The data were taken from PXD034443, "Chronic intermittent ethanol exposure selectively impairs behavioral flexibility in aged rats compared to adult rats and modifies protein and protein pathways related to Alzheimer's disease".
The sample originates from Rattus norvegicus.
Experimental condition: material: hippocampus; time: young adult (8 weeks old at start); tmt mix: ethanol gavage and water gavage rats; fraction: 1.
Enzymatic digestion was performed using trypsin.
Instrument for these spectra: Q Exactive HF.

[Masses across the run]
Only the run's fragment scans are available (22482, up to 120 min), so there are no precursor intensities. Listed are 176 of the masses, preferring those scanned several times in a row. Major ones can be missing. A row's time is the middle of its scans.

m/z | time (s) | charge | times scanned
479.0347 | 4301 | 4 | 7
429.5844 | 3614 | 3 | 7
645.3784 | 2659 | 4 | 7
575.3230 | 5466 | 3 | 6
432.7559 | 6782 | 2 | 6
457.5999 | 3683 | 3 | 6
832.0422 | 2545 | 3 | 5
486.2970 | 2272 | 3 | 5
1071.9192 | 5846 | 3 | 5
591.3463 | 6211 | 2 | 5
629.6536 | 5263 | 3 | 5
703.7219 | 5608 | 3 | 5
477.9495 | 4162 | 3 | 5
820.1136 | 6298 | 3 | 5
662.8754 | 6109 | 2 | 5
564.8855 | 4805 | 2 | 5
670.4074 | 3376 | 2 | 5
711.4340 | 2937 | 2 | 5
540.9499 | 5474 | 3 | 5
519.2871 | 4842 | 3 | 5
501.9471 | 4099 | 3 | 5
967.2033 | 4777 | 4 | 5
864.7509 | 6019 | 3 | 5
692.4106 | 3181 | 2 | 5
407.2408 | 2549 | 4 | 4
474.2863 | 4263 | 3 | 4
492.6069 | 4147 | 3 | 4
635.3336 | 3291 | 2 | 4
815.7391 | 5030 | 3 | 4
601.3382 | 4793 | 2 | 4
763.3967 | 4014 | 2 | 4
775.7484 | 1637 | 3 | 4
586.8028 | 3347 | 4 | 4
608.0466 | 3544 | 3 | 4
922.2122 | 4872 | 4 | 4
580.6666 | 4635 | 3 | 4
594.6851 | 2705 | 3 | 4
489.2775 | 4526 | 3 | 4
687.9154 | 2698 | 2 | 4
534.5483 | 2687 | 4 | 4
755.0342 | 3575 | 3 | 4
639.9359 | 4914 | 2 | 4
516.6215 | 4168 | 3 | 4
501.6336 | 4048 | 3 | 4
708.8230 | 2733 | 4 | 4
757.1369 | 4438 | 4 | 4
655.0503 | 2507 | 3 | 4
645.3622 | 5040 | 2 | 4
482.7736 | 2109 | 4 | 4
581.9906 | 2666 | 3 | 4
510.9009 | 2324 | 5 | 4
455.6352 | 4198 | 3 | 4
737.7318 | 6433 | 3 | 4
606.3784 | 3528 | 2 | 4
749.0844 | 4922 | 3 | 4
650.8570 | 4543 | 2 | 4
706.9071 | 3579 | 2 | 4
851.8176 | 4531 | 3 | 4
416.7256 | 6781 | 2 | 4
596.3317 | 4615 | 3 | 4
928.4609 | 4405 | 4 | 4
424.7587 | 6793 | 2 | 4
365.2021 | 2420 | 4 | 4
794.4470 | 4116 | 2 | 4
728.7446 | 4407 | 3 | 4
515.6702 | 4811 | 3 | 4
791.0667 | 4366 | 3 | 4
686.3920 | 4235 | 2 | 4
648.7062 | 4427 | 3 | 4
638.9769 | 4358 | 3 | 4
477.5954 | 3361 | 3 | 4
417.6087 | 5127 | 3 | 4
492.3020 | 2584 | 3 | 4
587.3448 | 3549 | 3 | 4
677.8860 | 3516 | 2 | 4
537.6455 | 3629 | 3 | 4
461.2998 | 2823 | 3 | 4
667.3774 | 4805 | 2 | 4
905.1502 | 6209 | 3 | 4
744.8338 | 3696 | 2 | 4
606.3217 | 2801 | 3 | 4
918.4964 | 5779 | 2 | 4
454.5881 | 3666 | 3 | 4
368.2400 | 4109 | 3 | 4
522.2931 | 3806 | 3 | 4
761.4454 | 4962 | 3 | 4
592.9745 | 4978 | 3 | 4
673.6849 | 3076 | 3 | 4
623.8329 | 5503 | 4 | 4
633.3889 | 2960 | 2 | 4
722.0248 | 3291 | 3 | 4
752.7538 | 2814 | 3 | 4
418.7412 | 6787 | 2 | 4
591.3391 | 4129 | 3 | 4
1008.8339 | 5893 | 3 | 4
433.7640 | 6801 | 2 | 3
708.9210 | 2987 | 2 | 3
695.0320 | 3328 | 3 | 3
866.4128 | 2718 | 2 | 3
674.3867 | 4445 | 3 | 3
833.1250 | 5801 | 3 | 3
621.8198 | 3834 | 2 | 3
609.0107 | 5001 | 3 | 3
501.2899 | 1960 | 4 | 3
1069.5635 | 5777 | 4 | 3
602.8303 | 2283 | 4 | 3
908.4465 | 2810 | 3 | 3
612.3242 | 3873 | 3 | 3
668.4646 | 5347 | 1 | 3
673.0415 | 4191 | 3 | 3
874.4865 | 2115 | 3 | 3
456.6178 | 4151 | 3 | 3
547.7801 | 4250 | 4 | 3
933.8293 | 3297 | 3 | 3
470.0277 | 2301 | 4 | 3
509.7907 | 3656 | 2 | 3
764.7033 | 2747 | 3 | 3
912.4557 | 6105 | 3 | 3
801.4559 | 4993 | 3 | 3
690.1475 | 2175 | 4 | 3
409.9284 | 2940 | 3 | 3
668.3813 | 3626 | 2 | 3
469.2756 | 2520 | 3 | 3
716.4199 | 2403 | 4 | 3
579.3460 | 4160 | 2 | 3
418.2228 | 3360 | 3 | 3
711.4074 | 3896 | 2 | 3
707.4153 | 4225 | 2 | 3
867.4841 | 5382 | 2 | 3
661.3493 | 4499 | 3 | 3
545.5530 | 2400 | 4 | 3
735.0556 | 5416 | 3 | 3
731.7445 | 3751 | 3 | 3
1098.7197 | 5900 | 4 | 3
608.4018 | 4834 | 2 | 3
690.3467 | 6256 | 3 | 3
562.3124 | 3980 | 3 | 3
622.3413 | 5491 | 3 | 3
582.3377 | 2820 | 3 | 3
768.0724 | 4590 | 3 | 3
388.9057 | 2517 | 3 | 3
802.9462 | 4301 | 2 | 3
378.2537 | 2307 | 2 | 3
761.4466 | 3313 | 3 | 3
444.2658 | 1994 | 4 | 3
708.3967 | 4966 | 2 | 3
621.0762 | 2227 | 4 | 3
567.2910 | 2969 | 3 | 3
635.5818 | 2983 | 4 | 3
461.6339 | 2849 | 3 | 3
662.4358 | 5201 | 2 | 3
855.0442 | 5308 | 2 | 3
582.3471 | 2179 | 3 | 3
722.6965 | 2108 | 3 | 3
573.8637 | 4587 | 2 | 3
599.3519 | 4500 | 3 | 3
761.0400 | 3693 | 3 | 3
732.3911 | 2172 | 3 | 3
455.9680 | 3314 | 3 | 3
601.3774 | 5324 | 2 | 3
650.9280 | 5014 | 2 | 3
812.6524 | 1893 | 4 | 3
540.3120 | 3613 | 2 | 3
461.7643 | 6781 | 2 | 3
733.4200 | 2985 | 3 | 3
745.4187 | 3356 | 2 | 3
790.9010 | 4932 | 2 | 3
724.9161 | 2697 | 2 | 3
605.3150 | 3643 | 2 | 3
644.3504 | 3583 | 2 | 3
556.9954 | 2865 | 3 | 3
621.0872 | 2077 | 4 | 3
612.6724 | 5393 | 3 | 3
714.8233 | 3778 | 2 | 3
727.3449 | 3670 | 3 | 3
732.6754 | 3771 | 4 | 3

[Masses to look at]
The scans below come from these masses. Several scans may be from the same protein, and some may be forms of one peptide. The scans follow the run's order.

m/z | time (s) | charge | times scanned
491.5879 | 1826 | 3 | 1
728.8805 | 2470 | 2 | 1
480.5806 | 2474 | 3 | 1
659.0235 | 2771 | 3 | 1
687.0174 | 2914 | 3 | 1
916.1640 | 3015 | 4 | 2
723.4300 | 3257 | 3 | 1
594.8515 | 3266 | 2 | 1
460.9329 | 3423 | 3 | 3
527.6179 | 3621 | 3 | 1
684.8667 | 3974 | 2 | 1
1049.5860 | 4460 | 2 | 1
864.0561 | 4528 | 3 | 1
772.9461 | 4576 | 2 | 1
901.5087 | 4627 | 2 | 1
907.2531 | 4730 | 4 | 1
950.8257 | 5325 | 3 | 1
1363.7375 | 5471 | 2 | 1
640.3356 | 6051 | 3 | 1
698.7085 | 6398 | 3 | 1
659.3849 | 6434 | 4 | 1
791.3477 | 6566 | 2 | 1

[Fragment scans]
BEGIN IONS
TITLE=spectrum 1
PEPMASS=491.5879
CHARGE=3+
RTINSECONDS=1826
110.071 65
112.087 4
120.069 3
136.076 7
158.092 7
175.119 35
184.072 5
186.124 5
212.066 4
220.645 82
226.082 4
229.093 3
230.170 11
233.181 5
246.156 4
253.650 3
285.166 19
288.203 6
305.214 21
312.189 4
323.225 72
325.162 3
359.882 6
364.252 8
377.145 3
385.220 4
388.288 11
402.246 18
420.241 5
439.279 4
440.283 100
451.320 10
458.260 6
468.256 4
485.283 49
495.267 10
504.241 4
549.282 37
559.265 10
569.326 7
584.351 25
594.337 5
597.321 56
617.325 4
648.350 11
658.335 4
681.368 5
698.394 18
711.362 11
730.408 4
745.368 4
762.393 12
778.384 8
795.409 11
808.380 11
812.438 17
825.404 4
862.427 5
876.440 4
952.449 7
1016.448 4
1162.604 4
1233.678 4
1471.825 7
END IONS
Annotated peaks: {"y1": 175.119, "y2": 288.203, "y3": 402.246, "y4": 549.282, "y5": 648.350, "y6": 762.393, "y7": 876.440, "b2": 597.321, "b3": 711.362, "b4": 825.404, "y1-NH3": 158.092, "y3-NH3": 385.220, "y4-CH4SO": 485.283, "y5-CH4SO": 584.351, "y6-CH4SO": 698.394, "y6-NH3": 745.368, "y7-CH4SO": 812.438, "b4-NH3": 808.380, "a1": 440.283, "a2": 569.326, "imm. R-NH3": 112.087, "imm. Y": 136.076, "tag ion": 305.214}
Possible sequences:
* (+304.21)-YENNVM(+15.99)NIR, high, 99%

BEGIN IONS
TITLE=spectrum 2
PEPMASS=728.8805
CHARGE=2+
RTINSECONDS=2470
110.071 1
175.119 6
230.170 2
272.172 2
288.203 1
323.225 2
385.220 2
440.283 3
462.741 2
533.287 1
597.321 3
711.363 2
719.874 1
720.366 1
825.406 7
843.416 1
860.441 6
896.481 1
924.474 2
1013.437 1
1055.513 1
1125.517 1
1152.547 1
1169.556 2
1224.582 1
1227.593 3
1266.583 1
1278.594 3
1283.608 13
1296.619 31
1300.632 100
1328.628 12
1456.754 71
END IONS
Against scan 1, the neutral mass is about 16.00 Da lighter. Shared peaks include scan 1's b2, b3, b4, y1 and y2. Shifted by that mass: scan 1's y4 to 533.287, y7 to 860.441.
Annotated peaks: {"y1": 175.119, "y2": 288.203, "y4": 533.287, "y7": 860.441, "b2": 597.321, "b3": 711.363, "b4": 825.406, "b5": 924.474, "b6": 1055.513, "b7": 1169.556, "y3-NH3": 385.220, "y7-NH3": 843.416, "a1": 440.283, "a5": 896.481, "prec-H2O++": 719.874, "prec-NH3++": 720.366, "prec": 1456.754}
Possible sequences:
* (+304.21)-YENNVMNIR, fairly high, 90%

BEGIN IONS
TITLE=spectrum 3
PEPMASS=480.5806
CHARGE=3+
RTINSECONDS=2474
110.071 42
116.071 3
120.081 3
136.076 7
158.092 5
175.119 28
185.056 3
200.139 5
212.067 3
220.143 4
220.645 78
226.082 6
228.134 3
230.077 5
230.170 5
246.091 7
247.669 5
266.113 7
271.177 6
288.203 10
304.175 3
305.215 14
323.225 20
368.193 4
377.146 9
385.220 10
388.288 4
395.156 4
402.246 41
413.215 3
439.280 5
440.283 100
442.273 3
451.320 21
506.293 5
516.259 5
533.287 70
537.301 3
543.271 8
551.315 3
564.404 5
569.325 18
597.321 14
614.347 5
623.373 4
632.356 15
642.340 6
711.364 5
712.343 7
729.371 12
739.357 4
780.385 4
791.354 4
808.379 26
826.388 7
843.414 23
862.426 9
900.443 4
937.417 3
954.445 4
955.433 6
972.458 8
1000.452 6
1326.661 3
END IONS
Against scan 2, the neutral mass is about 17.03 Da lighter. Recurring here: scan 2's b2, b3, y1, y2 and y4. Shifted by that mass: that scan's b4 to 808.379, y7 to 843.414.
Annotated peaks: {"y1": 175.119, "y2": 288.203, "y3": 402.246, "y4": 533.287, "y5": 632.356, "y6": 729.371, "y7": 843.414, "y8": 972.458, "b2": 597.321, "b3": 711.364, "b4": 808.379, "y1-NH3": 158.092, "y2-NH3": 271.177, "y3-NH3": 385.220, "y4-NH3": 516.259, "y6-NH3": 712.343, "y7-NH3": 826.388, "y8-H2O": 954.445, "y8-NH3": 955.433, "b4-NH3": 791.354, "a1": 440.283, "a2": 569.325, "a4": 780.385, "int(NI-CO)": 200.139, "int(NN(-17.03))": 212.067, "int(NI)": 228.134, "int(MN)": 246.091, "imm. Y": 136.076, "tag ion": 305.215}
Possible sequences:
* (+304.21)-YENN(-17.03)VMNIR, medium, 75%

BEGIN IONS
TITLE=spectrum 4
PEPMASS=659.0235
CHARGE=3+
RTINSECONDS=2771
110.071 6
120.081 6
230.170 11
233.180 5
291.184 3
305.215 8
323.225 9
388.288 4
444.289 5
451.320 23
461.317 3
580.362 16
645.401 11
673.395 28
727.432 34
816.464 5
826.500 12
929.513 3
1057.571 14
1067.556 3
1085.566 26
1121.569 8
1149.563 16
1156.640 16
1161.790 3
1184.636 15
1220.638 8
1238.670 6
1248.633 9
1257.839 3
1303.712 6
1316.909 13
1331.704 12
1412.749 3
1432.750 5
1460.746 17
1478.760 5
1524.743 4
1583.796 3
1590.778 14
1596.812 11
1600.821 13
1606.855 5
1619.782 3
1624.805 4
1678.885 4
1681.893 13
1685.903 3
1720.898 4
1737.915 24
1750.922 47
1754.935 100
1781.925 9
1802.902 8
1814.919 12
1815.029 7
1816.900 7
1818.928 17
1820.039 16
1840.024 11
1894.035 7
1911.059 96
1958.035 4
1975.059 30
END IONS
Annotated peaks: {"y1": 451.320, "y2": 580.362, "y3": 727.432, "y4": 826.500, "b1": 461.317, "b3": 673.395, "b7": 1149.563, "b8": 1248.633, "b10": 1524.743, "y8-CH4SO": 1238.670, "b7-CH4SO": 1085.566, "b8-CH4SO": 1184.636, "b9-CH4SO": 1331.704, "b10-CH4SO": 1460.746, "a3": 645.401, "a7": 1121.569, "a8": 1220.638, "prec": 1975.059, "imm. F": 120.081, "tag ion": 305.215}
Possible sequences:
* (+304.21)-RPDM(+15.99)NSQVFEK(+304.21), high, 99%

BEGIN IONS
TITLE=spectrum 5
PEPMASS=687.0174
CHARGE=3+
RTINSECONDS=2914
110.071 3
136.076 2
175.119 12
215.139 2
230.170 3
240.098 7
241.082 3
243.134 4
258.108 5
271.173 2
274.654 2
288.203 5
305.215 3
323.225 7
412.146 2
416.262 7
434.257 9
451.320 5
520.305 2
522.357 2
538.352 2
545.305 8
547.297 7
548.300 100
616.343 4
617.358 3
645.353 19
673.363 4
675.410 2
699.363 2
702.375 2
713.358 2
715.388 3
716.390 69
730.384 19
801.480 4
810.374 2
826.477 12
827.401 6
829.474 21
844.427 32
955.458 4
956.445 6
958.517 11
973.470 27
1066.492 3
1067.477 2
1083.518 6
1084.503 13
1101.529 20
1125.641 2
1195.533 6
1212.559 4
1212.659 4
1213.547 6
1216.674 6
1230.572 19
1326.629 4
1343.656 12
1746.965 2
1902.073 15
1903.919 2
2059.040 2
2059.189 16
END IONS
Annotated peaks: {"y1": 175.119, "y2": 288.203, "y3": 416.262, "y4": 545.305, "y5": 673.363, "y6": 730.384, "y7": 844.427, "y8": 973.470, "y9": 1101.529, "y10": 1230.572, "y11": 1343.656, "b1": 434.257, "b2": 548.300, "b3": 645.353, "b4": 716.390, "b5": 829.474, "b6": 958.517, "y2-NH3": 271.173, "y6-NH3": 713.358, "y7-NH3": 827.401, "y8-H2O": 955.458, "y8-NH3": 956.445, "y9-H2O": 1083.518, "y9-NH3": 1084.503, "y10-H2O": 1212.559, "y10-NH3": 1213.547, "y11-NH3": 1326.629, "b4-NH3": 699.363, "a2": 520.305, "a3": 617.358, "a5": 801.480, "prec": 2059.040, "int(LE-CO)": 215.139, "int(EQ-H2O)": 240.098, "int(LE)": 243.134, "int(EQ)": 258.108, "tag ion": 305.215}
Possible sequences:
* (+304.21)-ENPALEQENGQEQLR, high, 99%

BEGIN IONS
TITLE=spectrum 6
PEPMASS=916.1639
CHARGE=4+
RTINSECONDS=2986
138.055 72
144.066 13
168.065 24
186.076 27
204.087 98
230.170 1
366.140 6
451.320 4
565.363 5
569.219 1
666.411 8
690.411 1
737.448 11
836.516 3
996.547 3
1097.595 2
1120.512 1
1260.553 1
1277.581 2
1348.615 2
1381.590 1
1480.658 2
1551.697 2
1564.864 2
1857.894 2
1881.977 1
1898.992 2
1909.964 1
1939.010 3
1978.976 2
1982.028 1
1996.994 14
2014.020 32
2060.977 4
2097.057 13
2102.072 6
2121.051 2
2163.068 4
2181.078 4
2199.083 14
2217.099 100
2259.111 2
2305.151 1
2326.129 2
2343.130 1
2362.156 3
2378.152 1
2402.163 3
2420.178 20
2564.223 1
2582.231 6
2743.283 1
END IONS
Annotated peaks: {"y1": 451.320, "y2": 565.363, "y3": 666.411, "y4": 737.448, "y5": 836.516, "y6": 996.547, "y7": 1097.595, "b8": 1277.581, "b9": 1348.615, "b8-NH3": 1260.553, "oxonium HexNAc fragment": 138.055, "oxonium HexNAc fragment": 144.066, "oxonium HexNAc-2H2O": 168.065, "oxonium HexNAc-H2O": 186.076, "oxonium HexNAc": 204.087, "oxonium HexHexNAc": 366.140, "Y0": 2014.020, "Y1": 2217.099, "Y2": 2420.178, "Y3": 2582.231}
Possible sequences:
* (+304.21)-DYGNYTC(+57.02)VATNK(+304.21) plus an N-glycan near 1648 Da; its composition is open, fairly high, 90%

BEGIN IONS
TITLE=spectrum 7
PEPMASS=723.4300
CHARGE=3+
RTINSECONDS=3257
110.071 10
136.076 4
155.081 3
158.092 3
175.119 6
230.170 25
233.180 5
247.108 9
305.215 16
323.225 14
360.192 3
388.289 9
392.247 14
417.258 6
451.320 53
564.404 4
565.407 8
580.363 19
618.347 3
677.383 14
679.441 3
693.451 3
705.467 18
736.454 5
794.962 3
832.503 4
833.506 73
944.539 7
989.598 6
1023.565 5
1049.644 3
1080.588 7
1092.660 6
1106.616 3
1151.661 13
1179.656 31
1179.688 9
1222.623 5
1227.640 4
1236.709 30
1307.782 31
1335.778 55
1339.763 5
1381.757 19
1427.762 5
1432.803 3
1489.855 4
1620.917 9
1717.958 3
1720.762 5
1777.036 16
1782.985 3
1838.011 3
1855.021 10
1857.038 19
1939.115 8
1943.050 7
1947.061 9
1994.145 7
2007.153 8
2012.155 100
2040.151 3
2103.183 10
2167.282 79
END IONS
Annotated peaks: {"y1": 451.320, "y2": 580.363, "y4": 736.454, "y5": 833.506, "y5++": 417.258, "y7": 989.598, "y11": 1777.036, "b1": 392.247, "b3": 618.347, "b5": 1179.688, "b6": 1236.709, "b7": 1335.778, "b9": 1489.855, "b10++": 794.962, "b11": 1717.958, "a7": 1307.782, "int(PEK(+304.21)EGV)": 944.539, "tag ion": 305.215}
Possible sequences:
* (+304.21)-SPEK(+304.21)EGVPGVEK(+304.21), high, 99%

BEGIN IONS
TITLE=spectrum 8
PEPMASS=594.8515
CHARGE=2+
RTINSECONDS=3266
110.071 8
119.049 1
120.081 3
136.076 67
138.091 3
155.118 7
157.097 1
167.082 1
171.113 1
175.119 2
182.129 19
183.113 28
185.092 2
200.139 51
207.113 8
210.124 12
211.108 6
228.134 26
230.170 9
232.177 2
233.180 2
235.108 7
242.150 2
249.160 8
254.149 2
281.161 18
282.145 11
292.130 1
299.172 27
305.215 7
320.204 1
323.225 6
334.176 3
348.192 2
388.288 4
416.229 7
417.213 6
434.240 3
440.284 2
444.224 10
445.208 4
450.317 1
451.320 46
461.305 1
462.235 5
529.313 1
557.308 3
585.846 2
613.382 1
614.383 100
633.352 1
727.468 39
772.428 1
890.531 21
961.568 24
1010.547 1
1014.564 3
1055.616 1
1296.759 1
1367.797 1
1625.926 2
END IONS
Annotated peaks: {"y1": 451.320, "y2": 614.383, "y3": 727.468, "y4": 890.531, "y5": 961.568, "b2": 228.134, "b3": 299.172, "b4": 462.235, "b2-H2O": 210.124, "b2-NH3": 211.108, "b3-H2O": 281.161, "b3-NH3": 282.145, "b4-H2O": 444.224, "b4-NH3": 445.208, "b5-H2O": 557.308, "a2": 200.139, "a4": 434.240, "prec-H2O++": 585.846, "int(VA)": 171.113, "int(AY-CO)": 207.113, "int(AY)": 235.108, "int(VAY)": 334.176, "int(AYI)": 348.192, "imm. Y": 136.076, "tag ion": 305.215}
Possible sequences:
* QVAYIYK(+304.21), high, 99%

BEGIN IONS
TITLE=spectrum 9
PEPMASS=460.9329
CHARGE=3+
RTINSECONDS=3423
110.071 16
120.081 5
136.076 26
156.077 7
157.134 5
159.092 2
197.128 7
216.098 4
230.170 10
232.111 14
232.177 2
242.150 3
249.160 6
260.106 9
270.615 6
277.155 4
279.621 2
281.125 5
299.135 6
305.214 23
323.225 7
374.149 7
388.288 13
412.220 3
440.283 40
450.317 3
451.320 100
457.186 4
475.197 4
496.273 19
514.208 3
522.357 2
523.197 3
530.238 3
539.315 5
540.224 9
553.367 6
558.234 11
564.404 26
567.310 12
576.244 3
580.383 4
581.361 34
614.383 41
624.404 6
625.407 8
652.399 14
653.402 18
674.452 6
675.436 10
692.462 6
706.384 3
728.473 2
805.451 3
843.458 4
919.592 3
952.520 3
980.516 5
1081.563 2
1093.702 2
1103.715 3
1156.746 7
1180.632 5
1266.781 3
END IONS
Annotated peaks: {"y1": 451.320, "y2": 564.404, "y3": 692.462, "b2": 260.106, "b3": 374.149, "b4": 475.197, "b5": 576.244, "y3-H2O": 674.452, "y3-NH3": 675.436, "b4-H2O": 457.186, "b5-H2O": 558.234, "a2": 232.111, "tag ion": 305.214}
Possible sequences:
* C(+57.02)VNTTLQIK(+304.21), high, 99%

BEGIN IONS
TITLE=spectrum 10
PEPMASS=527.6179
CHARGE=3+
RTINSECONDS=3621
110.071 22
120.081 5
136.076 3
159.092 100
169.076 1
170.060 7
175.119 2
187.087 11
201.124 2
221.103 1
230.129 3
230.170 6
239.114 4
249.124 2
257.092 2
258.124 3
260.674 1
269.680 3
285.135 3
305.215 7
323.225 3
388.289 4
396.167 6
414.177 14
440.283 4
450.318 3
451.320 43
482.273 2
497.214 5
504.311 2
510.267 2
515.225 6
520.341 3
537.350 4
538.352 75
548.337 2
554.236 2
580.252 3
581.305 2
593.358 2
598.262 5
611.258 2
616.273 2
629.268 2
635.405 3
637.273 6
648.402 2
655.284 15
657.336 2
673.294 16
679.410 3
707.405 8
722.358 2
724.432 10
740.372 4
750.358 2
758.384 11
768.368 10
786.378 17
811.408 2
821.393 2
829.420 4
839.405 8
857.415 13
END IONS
Annotated peaks: {"y1": 451.320, "y2": 538.352, "y2++": 269.680, "y3": 724.432, "b3": 414.177, "b4": 515.225, "b5": 616.273, "b6": 673.294, "b7": 786.378, "b8": 857.415, "y2-H2O": 520.341, "y2-H2O++": 260.674, "y3-NH3": 707.405, "b3-H2O": 396.167, "b4-H2O": 497.214, "b5-H2O": 598.262, "b6-H2O": 655.284, "b7-H2O": 768.368, "b8-H2O": 839.405, "a2": 249.124, "a7": 758.384, "a8": 829.420, "int(HT-H2O)": 221.103, "int(AW-CO)": 230.129, "int(HT)": 239.114, "int(AW)": 258.124, "int(FH)": 285.135, "imm. H": 110.071, "imm. F": 120.081, "imm. W": 159.092, "tag ion": 305.215}
Possible sequences:
* EFHTTGLAWSK(+304.21), high, 99%

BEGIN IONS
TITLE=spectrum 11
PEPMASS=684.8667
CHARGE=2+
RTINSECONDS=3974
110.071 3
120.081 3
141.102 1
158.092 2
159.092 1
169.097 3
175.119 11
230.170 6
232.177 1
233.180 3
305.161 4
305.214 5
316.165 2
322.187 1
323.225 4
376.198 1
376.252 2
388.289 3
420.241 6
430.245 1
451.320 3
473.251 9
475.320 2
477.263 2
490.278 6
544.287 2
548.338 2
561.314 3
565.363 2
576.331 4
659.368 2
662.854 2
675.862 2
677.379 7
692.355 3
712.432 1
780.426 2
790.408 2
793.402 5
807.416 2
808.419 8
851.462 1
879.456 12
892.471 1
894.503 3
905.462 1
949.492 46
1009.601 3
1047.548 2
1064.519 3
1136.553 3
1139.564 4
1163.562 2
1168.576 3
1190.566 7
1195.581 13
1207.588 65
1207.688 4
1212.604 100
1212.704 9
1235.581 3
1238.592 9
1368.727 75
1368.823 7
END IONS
Annotated peaks: {"y1": 175.119, "y2": 322.187, "y4": 490.278, "y5": 561.314, "y6": 692.355, "y7": 793.402, "y8": 892.471, "y9": 949.492, "b1": 420.241, "b2": 477.263, "b3": 576.331, "b4": 677.379, "b5": 808.419, "b6": 879.456, "b8": 1047.548, "y1-NH3": 158.092, "y2-NH3": 305.161, "y3-NH3": 376.198, "y4-NH3": 473.251, "y5-NH3": 544.287, "b4-H2O": 659.368, "b5-H2O": 790.408, "a3": 548.338, "a5": 780.426, "a6": 851.462, "prec-H2O++": 675.862, "prec": 1368.727, "int(PAF)": 316.165, "imm. F": 120.081, "tag ion": 305.214}
Possible sequences:
* (+304.21)-DGVTMAPAFR, high, 99%

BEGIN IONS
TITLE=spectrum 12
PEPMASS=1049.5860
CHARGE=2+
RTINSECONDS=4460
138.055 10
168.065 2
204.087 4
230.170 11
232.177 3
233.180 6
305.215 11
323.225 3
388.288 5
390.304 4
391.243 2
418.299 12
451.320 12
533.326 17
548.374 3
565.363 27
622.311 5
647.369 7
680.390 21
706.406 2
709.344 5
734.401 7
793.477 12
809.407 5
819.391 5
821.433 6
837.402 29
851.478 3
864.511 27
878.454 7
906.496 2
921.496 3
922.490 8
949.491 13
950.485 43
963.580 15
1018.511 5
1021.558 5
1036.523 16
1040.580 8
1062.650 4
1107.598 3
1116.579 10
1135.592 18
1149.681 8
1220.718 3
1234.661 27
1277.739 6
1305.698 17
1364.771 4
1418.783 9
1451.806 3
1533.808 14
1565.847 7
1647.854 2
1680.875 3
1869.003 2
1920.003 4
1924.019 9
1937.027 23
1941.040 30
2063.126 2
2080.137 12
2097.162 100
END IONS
Annotated peaks: {"y1": 451.320, "y2": 565.363, "y3": 680.390, "y4": 793.477, "y5": 864.511, "y6": 963.580, "y7": 1062.650, "y8": 1149.681, "y9": 1220.718, "y10": 1277.739, "y11": 1364.771, "y12": 1451.806, "y13": 1565.847, "y14": 1680.875, "b1": 418.299, "b2": 533.326, "b3": 647.369, "b4": 734.401, "b5": 821.433, "b6": 878.454, "b7": 949.491, "b8": 1036.523, "b9": 1135.592, "b10": 1234.661, "b11": 1305.698, "b12": 1418.783, "b13": 1533.808, "b14": 1647.854, "b8-H2O": 1018.511, "a1": 390.304, "a4": 706.406, "a7": 921.496, "a9": 1107.598, "prec-H2O++": 1040.580, "tag ion": 305.215}
Possible sequences:
* (+304.21)-LDNSSGASVVAIDNK(+304.21), high, 99%

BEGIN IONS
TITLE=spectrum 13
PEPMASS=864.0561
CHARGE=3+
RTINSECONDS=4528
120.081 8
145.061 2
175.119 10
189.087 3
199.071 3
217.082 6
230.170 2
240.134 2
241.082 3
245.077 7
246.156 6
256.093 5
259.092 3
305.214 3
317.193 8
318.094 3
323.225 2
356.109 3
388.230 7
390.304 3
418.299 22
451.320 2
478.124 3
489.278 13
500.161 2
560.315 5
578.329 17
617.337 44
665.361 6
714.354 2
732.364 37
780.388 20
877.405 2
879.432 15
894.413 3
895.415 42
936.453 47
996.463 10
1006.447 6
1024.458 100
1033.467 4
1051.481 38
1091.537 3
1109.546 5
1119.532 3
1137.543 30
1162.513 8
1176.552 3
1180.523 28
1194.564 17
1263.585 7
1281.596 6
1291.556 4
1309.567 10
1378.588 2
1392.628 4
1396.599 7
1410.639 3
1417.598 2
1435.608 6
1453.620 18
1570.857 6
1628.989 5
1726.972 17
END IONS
Annotated peaks: {"y1": 175.119, "y2": 246.156, "y3": 317.193, "y4": 388.230, "y5": 489.278, "y6": 560.315, "y7": 617.337, "y8": 732.364, "y9": 879.432, "y10": 936.453, "y11": 1051.481, "y12": 1180.523, "y13": 1309.567, "y14": 1396.599, "y15": 1453.620, "b1": 418.299, "b2": 578.329, "b3": 665.361, "b4": 780.388, "b5": 895.415, "b6": 1024.458, "b7": 1137.543, "b8": 1194.564, "b9": 1281.596, "b10": 1410.639, "y8-H2O": 714.354, "y11-H2O": 1033.467, "y12-H2O": 1162.513, "y13-H2O": 1291.556, "y14-H2O": 1378.588, "y15-H2O": 1435.608, "b5-H2O": 877.405, "b6-H2O": 1006.447, "b7-H2O": 1119.532, "b8-H2O": 1176.552, "b9-H2O": 1263.585, "b10-H2O": 1392.628, "a1": 390.304, "a6": 996.463, "a7": 1109.546, "int(GS)": 145.061, "int(SE-CO)": 189.087, "int(SE-H2O)": 199.071, "int(SE)": 217.082, "int(EE-H2O)": 241.082, "int(DE)": 245.077, "int(EE)": 259.092, "int(SDD)": 318.094, "int(C(+57.02)SDD)": 478.124, "imm. F": 120.081, "tag ion": 305.214}
Possible sequences:
* (+304.21)-IC(+57.02)SDDELGSEEDGFDGATAAAR, high, 99%

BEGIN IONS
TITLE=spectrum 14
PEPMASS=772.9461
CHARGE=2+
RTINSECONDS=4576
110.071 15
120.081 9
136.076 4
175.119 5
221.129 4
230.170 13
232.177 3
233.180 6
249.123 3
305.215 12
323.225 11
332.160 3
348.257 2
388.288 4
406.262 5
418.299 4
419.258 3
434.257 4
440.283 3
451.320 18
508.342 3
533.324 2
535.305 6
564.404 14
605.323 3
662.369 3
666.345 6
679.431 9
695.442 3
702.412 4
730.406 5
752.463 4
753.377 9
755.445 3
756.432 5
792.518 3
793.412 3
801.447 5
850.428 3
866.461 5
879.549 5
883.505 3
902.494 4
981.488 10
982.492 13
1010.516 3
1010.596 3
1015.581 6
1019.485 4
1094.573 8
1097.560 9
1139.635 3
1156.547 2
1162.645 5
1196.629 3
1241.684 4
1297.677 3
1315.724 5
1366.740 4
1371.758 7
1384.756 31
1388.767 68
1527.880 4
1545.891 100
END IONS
Annotated peaks: {"y1": 451.320, "y2": 564.404, "y3": 679.431, "y4": 792.518, "y5": 879.549, "y6": 1010.596, "y7": 1139.635, "b1": 406.262, "b2": 535.305, "b3": 666.345, "b4": 753.377, "b5": 866.461, "b6": 981.488, "b7": 1094.573, "tag ion": 305.215}
Possible sequences:
* (+304.21)-TEMSIDLK(+304.21), high, 99%
Probably co-isolated: (+304.21)-DGWNQNHFITPVSTLER, 3+, precursor 773.40. Ions: y1 175.119, y5 605.323, y7 801.447, y8 902.494, y9 1015.581, b6 1019.485, b7 1156.547, y10 1162.645

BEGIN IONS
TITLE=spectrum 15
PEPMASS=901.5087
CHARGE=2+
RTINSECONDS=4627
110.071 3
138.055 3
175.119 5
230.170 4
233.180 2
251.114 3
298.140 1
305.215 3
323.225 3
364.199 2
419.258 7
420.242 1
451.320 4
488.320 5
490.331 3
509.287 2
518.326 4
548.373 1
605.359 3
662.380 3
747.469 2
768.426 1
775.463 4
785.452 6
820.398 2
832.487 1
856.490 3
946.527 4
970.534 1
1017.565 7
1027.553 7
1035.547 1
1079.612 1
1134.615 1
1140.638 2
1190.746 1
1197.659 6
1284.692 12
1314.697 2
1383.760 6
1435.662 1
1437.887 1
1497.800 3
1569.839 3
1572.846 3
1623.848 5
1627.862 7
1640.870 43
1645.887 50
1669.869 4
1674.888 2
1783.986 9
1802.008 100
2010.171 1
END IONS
Annotated peaks: {"y1": 175.119, "y4": 488.320, "y7": 785.452, "y8": 856.490, "y9": 970.534, "y10": 1027.553, "y11": 1140.638, "y12": 1197.659, "y13": 1284.692, "y14": 1383.760, "b1": 419.258, "b2": 518.326, "b3": 605.359, "b4": 662.380, "b5": 775.463, "b6": 832.487, "b7": 946.527, "b8": 1017.565, "b11": 1314.697, "y7-NH3": 768.426, "b13-NH3": 1497.800, "a2": 490.331, "a5": 747.469, "prec": 1802.008, "int(PAE)": 298.140, "tag ion": 305.215}
Possible sequences:
* (+304.21)-NVSGIGNAPAELSLR, high, 99%

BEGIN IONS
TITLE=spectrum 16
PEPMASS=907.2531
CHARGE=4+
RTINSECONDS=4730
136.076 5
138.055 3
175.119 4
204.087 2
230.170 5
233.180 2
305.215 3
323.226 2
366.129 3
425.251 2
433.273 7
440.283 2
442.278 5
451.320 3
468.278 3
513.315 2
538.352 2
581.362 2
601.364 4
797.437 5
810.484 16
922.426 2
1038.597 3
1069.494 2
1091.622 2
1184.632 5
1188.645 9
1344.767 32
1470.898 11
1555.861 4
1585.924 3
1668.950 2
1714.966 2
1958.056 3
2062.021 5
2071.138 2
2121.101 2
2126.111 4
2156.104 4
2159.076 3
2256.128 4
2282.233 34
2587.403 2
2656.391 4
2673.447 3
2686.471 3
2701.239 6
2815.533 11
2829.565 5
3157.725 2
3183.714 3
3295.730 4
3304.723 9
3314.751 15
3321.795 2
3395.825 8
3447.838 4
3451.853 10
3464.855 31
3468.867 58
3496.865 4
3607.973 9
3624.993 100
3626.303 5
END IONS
Annotated peaks: {"y1": 175.119, "y4": 442.278, "y5": 513.315, "y8": 810.484, "y10": 1038.597, "y11": 1470.898, "y12": 1585.924, "y13": 1714.966, "y15": 1958.056, "y16": 2071.138, "y18": 2282.233, "y20": 2829.565, "b1": 468.278, "b2": 581.362, "b4": 797.437, "b6": 1344.767, "b8": 1555.861, "b9": 1668.950, "b13": 2156.104, "b23": 3451.853, "y4-NH3": 425.251, "b22-NH3": 3321.795, "a1": 440.283, "imm. Y": 136.076, "tag ion": 305.215}
Possible sequences:
* (+304.21)-YLTDK(+304.21)DPNLNEEDK(+304.21)VEPSLAPGIR, high, 99%

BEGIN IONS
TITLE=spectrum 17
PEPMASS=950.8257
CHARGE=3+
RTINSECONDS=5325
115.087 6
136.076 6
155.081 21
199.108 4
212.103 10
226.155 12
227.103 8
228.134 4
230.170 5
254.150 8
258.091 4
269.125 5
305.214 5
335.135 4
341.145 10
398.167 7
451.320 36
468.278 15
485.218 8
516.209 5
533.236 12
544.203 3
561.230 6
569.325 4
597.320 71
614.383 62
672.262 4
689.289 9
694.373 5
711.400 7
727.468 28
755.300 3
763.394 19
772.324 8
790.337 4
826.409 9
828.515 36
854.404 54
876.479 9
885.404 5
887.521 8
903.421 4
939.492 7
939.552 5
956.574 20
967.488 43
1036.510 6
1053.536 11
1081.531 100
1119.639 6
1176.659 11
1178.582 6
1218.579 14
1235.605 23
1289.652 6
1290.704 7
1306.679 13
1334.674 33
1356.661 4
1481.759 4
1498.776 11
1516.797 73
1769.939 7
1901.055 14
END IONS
Annotated peaks: {"y1": 451.320, "y2": 614.383, "y3": 727.468, "y4": 828.515, "y5": 956.574, "y6": 1119.639, "y7": 1176.659, "y8": 1290.704, "y10": 1516.797, "y13": 1769.939, "b1": 468.278, "b2": 597.320, "b3": 694.373, "b4": 854.404, "b5": 967.488, "b6": 1081.531, "b7": 1178.582, "b8": 1235.605, "b9": 1334.674, "y5-NH3": 939.552, "y10-H2O": 1498.776, "b8-NH3": 1218.579, "a2": 569.325, "a4": 826.409, "a5": 939.492, "a6": 1053.536, "a9": 1306.679, "int(PG)": 155.081, "int(EP-CO)": 199.108, "int(NP)": 212.103, "int(EP)": 227.103, "int(LN)": 228.134, "int(PGV)": 254.150, "int(PC(+57.02))": 258.091, "int(NPG)": 269.125, "int(NGY)": 335.135, "int(PEN)": 341.145, "int(PENG)": 398.167, "int(PC(+57.02)LN)": 485.218, "int(PENGY)": 561.230, "int(PENGYQ)": 689.289, "imm. Y": 136.076, "tag ion": 305.214}
Possible sequences:
* (+304.21)-YEPC(+57.02)LNPGVPENGYQTLYK(+304.21), high, 99%

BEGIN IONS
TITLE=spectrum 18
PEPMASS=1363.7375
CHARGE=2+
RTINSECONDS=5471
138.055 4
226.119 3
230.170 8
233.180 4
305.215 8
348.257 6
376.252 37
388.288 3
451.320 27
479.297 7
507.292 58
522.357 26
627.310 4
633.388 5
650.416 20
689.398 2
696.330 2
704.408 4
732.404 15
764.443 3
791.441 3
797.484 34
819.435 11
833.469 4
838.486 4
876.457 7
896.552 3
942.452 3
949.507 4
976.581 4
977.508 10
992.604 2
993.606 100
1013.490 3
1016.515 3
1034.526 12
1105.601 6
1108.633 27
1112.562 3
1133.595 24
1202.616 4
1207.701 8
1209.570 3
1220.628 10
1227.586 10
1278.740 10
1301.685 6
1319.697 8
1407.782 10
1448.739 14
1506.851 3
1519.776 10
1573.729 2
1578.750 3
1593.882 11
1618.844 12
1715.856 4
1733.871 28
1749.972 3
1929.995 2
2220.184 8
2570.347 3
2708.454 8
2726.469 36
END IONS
Annotated peaks: {"y1": 451.320, "y2": 522.357, "y3": 650.416, "y4": 797.484, "y5": 896.552, "y6": 993.606, "y7": 1108.633, "y8": 1207.701, "y9": 1278.740, "y10": 1407.782, "y11": 1506.851, "y12": 1593.882, "y14": 1749.972, "y19": 2220.184, "b1": 376.252, "b2": 507.292, "b4": 732.404, "b5": 819.435, "b6": 876.457, "b7": 977.508, "b8": 1034.526, "b9": 1133.595, "b10": 1220.628, "b11": 1319.697, "b12": 1448.739, "b13": 1519.776, "b14": 1618.844, "b15": 1733.871, "b17": 1929.995, "y3-NH3": 633.388, "y6-NH3": 976.581, "b8-H2O": 1016.515, "b10-H2O": 1202.616, "b11-H2O": 1301.685, "b15-H2O": 1715.856, "a1": 348.257, "a2": 479.297, "a4": 704.408, "a5": 791.441, "a7": 949.507, "a9": 1105.601, "prec": 2726.469, "int(PQ)": 226.119, "tag ion": 305.215}
Possible sequences:
* (+304.21)-AMPQSGTGVSVEAVDPVFQAK(+304.21), high, 99%

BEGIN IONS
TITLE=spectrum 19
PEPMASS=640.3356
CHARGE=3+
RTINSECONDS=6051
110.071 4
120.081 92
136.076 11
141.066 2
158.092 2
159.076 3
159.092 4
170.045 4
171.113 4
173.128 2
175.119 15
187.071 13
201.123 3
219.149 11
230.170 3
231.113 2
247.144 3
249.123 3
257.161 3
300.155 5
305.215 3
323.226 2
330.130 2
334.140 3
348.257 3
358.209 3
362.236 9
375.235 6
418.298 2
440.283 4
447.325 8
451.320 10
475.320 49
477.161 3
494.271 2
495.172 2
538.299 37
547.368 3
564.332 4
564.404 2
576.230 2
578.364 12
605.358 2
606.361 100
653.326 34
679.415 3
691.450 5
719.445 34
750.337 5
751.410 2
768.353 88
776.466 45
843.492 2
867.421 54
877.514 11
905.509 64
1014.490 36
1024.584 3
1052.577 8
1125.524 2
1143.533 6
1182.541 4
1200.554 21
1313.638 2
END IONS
Annotated peaks: {"y1": 175.119, "y3": 375.235, "y4": 538.299, "y5": 653.326, "y6": 768.353, "y7": 867.421, "y8": 1014.490, "y9": 1143.533, "y10": 1200.554, "y11": 1313.638, "b1": 362.236, "b2": 475.320, "b3": 606.361, "b4": 719.445, "b5": 776.466, "b6": 905.509, "b7": 1052.577, "y1-NH3": 158.092, "y2-NH3": 257.161, "y3-NH3": 358.209, "y6-H2O": 750.337, "y9-H2O": 1125.524, "y10-H2O": 1182.541, "a2": 447.325, "a3": 578.364, "a4": 691.450, "a6": 877.514, "a7": 1024.584, "int(GE-CO)": 159.076, "int(LG)": 171.113, "int(TV-CO)": 173.128, "int(GE)": 187.071, "int(TV)": 201.123, "int(FV-CO)": 219.149, "int(FV)": 247.144, "int(LGE)": 300.155, "int(VDD)": 330.130, "int(GEF)": 334.140, "int(DDYT)": 495.172, "imm. F": 120.081, "imm. Y": 136.076, "tag ion": 305.215}
Possible sequences:
* (+304.21)-GLMLGEFVDDYTVR, high, 99%

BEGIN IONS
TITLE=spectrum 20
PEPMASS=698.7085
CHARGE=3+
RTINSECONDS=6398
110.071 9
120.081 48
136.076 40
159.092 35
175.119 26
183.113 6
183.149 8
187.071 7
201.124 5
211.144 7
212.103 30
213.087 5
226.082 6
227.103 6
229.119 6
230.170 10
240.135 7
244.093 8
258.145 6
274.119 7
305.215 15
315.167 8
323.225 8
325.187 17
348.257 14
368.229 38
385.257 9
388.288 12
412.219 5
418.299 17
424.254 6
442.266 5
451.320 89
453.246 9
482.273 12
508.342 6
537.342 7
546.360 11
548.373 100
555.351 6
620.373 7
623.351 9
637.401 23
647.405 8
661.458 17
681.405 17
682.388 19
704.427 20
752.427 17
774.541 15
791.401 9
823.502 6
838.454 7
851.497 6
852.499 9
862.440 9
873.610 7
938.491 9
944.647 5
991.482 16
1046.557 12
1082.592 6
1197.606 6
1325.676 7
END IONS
Annotated peaks: {"y1": 451.320, "y2": 637.401, "y3": 752.427, "y5": 938.491, "b3": 258.145, "b6": 555.351, "y2-NH3": 620.373, "b3-H2O": 240.135, "b6-H2O": 537.342, "imm. W": 159.092, "tag ion": 305.215}
Possible sequences:
* LGSLIALMVEEGEDWK(+304.21), fairly high, 85%

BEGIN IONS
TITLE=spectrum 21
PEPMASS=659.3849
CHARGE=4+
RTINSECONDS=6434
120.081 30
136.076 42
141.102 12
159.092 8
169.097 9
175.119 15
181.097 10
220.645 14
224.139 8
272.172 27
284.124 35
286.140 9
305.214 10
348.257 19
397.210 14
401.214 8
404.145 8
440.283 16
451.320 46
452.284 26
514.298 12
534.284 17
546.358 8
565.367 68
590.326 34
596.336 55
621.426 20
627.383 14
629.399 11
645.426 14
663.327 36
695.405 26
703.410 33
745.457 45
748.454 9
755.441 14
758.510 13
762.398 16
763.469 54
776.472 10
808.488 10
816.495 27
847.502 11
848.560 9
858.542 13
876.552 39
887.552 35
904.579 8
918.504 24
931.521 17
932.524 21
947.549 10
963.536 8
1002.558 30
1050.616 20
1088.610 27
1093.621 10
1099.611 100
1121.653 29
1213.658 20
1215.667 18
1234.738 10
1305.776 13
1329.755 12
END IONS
Annotated peaks: {"y1": 175.119, "y2": 272.172, "y3": 401.214, "y4": 514.298, "y5": 627.383, "y6": 755.441, "y7": 918.504, "y9": 1088.610, "y11": 1329.755, "b2": 596.336, "b3": 695.405, "b4": 808.488, "b7": 1093.621, "b9": 1305.776, "a1": 440.283, "int(LDG)": 286.140, "imm. Y": 136.076, "tag ion": 305.214}
Possible sequences:
* (+304.21)-YQVLLDGLVLQGLYQLLEPR, high, 99%

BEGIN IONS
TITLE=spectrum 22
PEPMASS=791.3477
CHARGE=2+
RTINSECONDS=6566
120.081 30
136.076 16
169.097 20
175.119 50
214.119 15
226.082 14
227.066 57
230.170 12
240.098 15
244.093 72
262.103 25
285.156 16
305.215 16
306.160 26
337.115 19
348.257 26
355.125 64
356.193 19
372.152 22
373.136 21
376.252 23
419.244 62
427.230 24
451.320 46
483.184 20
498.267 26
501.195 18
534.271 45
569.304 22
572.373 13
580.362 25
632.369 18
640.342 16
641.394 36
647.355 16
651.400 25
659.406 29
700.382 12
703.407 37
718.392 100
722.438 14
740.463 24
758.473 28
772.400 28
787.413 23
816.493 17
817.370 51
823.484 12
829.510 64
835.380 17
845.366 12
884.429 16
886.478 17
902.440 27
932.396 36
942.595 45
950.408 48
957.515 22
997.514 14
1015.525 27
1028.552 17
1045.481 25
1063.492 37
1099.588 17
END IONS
Annotated peaks: none made
Possible sequences: no reliable match

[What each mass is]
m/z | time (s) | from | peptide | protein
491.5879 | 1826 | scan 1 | (+304.21)-YENNVM(+15.99)NIR | Ppp3ca (or a close relative)
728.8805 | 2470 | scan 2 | (+304.21)-YENNVMNIR | Ppp3ca (or a close relative)
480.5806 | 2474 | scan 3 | (+304.21)-YENN(-17.03)VMNIR (uncertain) | Ppp3ca (or a close relative), if the peptide is right
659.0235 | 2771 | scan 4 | (+304.21)-RPDM(+15.99)NSQVFEK(+304.21) | Mia3
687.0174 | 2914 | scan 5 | (+304.21)-ENPALEQENGQEQLR | Gprin3
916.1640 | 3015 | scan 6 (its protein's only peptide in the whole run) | (+304.21)-DYGNYTC(+57.02)VATNK(+304.21) with an N-glycan of about 1648 Da, composition not settled | Opcml (rests on one peptide)
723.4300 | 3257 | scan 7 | (+304.21)-SPEK(+304.21)EGVPGVEK(+304.21) | Ap3d1
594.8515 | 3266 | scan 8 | QVAYIYK(+304.21) | Cap1
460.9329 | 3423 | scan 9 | C(+57.02)VNTTLQIK(+304.21) | Cap1
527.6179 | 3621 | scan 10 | EFHTTGLAWSK(+304.21) | Cap1
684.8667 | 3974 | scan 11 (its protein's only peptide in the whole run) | (+304.21)-DGVTMAPAFR | Fsd1 (rests on one peptide)
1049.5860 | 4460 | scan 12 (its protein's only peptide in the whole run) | (+304.21)-LDNSSGASVVAIDNK(+304.21) | Tsc22d1 (or a close relative) (rests on one peptide)
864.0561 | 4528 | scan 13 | (+304.21)-IC(+57.02)SDDELGSEEDGFDGATAAAR | Ppp3ca
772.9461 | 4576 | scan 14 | (+304.21)-TEMSIDLK(+304.21) | Mia3
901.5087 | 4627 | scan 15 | (+304.21)-NVSGIGNAPAELSLR | Gprin3
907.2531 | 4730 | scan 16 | (+304.21)-YLTDK(+304.21)DPNLNEEDK(+304.21)VEPSLAPGIR | Mia3
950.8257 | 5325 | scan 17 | (+304.21)-YEPC(+57.02)LNPGVPENGYQTLYK(+304.21) | Sez6l2
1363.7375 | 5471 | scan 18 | (+304.21)-AMPQSGTGVSVEAVDPVFQAK(+304.21) | Psmd14
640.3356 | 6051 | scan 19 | (+304.21)-GLMLGEFVDDYTVR | Psmd14
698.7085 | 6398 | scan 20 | LGSLIALMVEEGEDWK(+304.21) | Dihydrolipoamide acetyltransferase component of pyruvate dehydrogenase complex (A6HNQ4)
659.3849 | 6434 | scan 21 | (+304.21)-YQVLLDGLVLQGLYQLLEPR | Atp6v1e1
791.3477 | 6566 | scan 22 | unassigned | -

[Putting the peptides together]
- Scans 1, 2 and 13: 2 peptides of Protein phosphatase 3 catalytic subunit alpha (Ppp3ca, P63329). These scans cover residues 324-332 and 371-392 of its 521 residues. 1 of the peptides could also come from a close relative. Scan 3 may belong here too.
- Scans 4, 14 and 16: 3 peptides of MIA SH3 domain ER export factor 3 (Mia3, A0ABK0LMS4). These scans cover residues 267-274, 346-369 and 740-750 of its 1968 residues.
- Scans 5 and 15: 2 peptides of GPRIN family member 3 (Gprin3, A0ABK0LZG4). These scans cover residues 91-105 and 391-405 of its 812 residues.
- Scans 8, 9 and 10: 3 peptides of Adenylyl cyclase-associated protein 1 (Cap1, Q08163). These scans cover residues 198-208 and 348-363 of its 474 residues.
- Scans 18 and 19: 2 peptides of Proteasome (Prosome, macropain) 26S subunit, non-ATPase, 14 (Psmd14, A0A0G2JZJ1). These scans cover residues 55-68 and 74-94 of its 310 residues.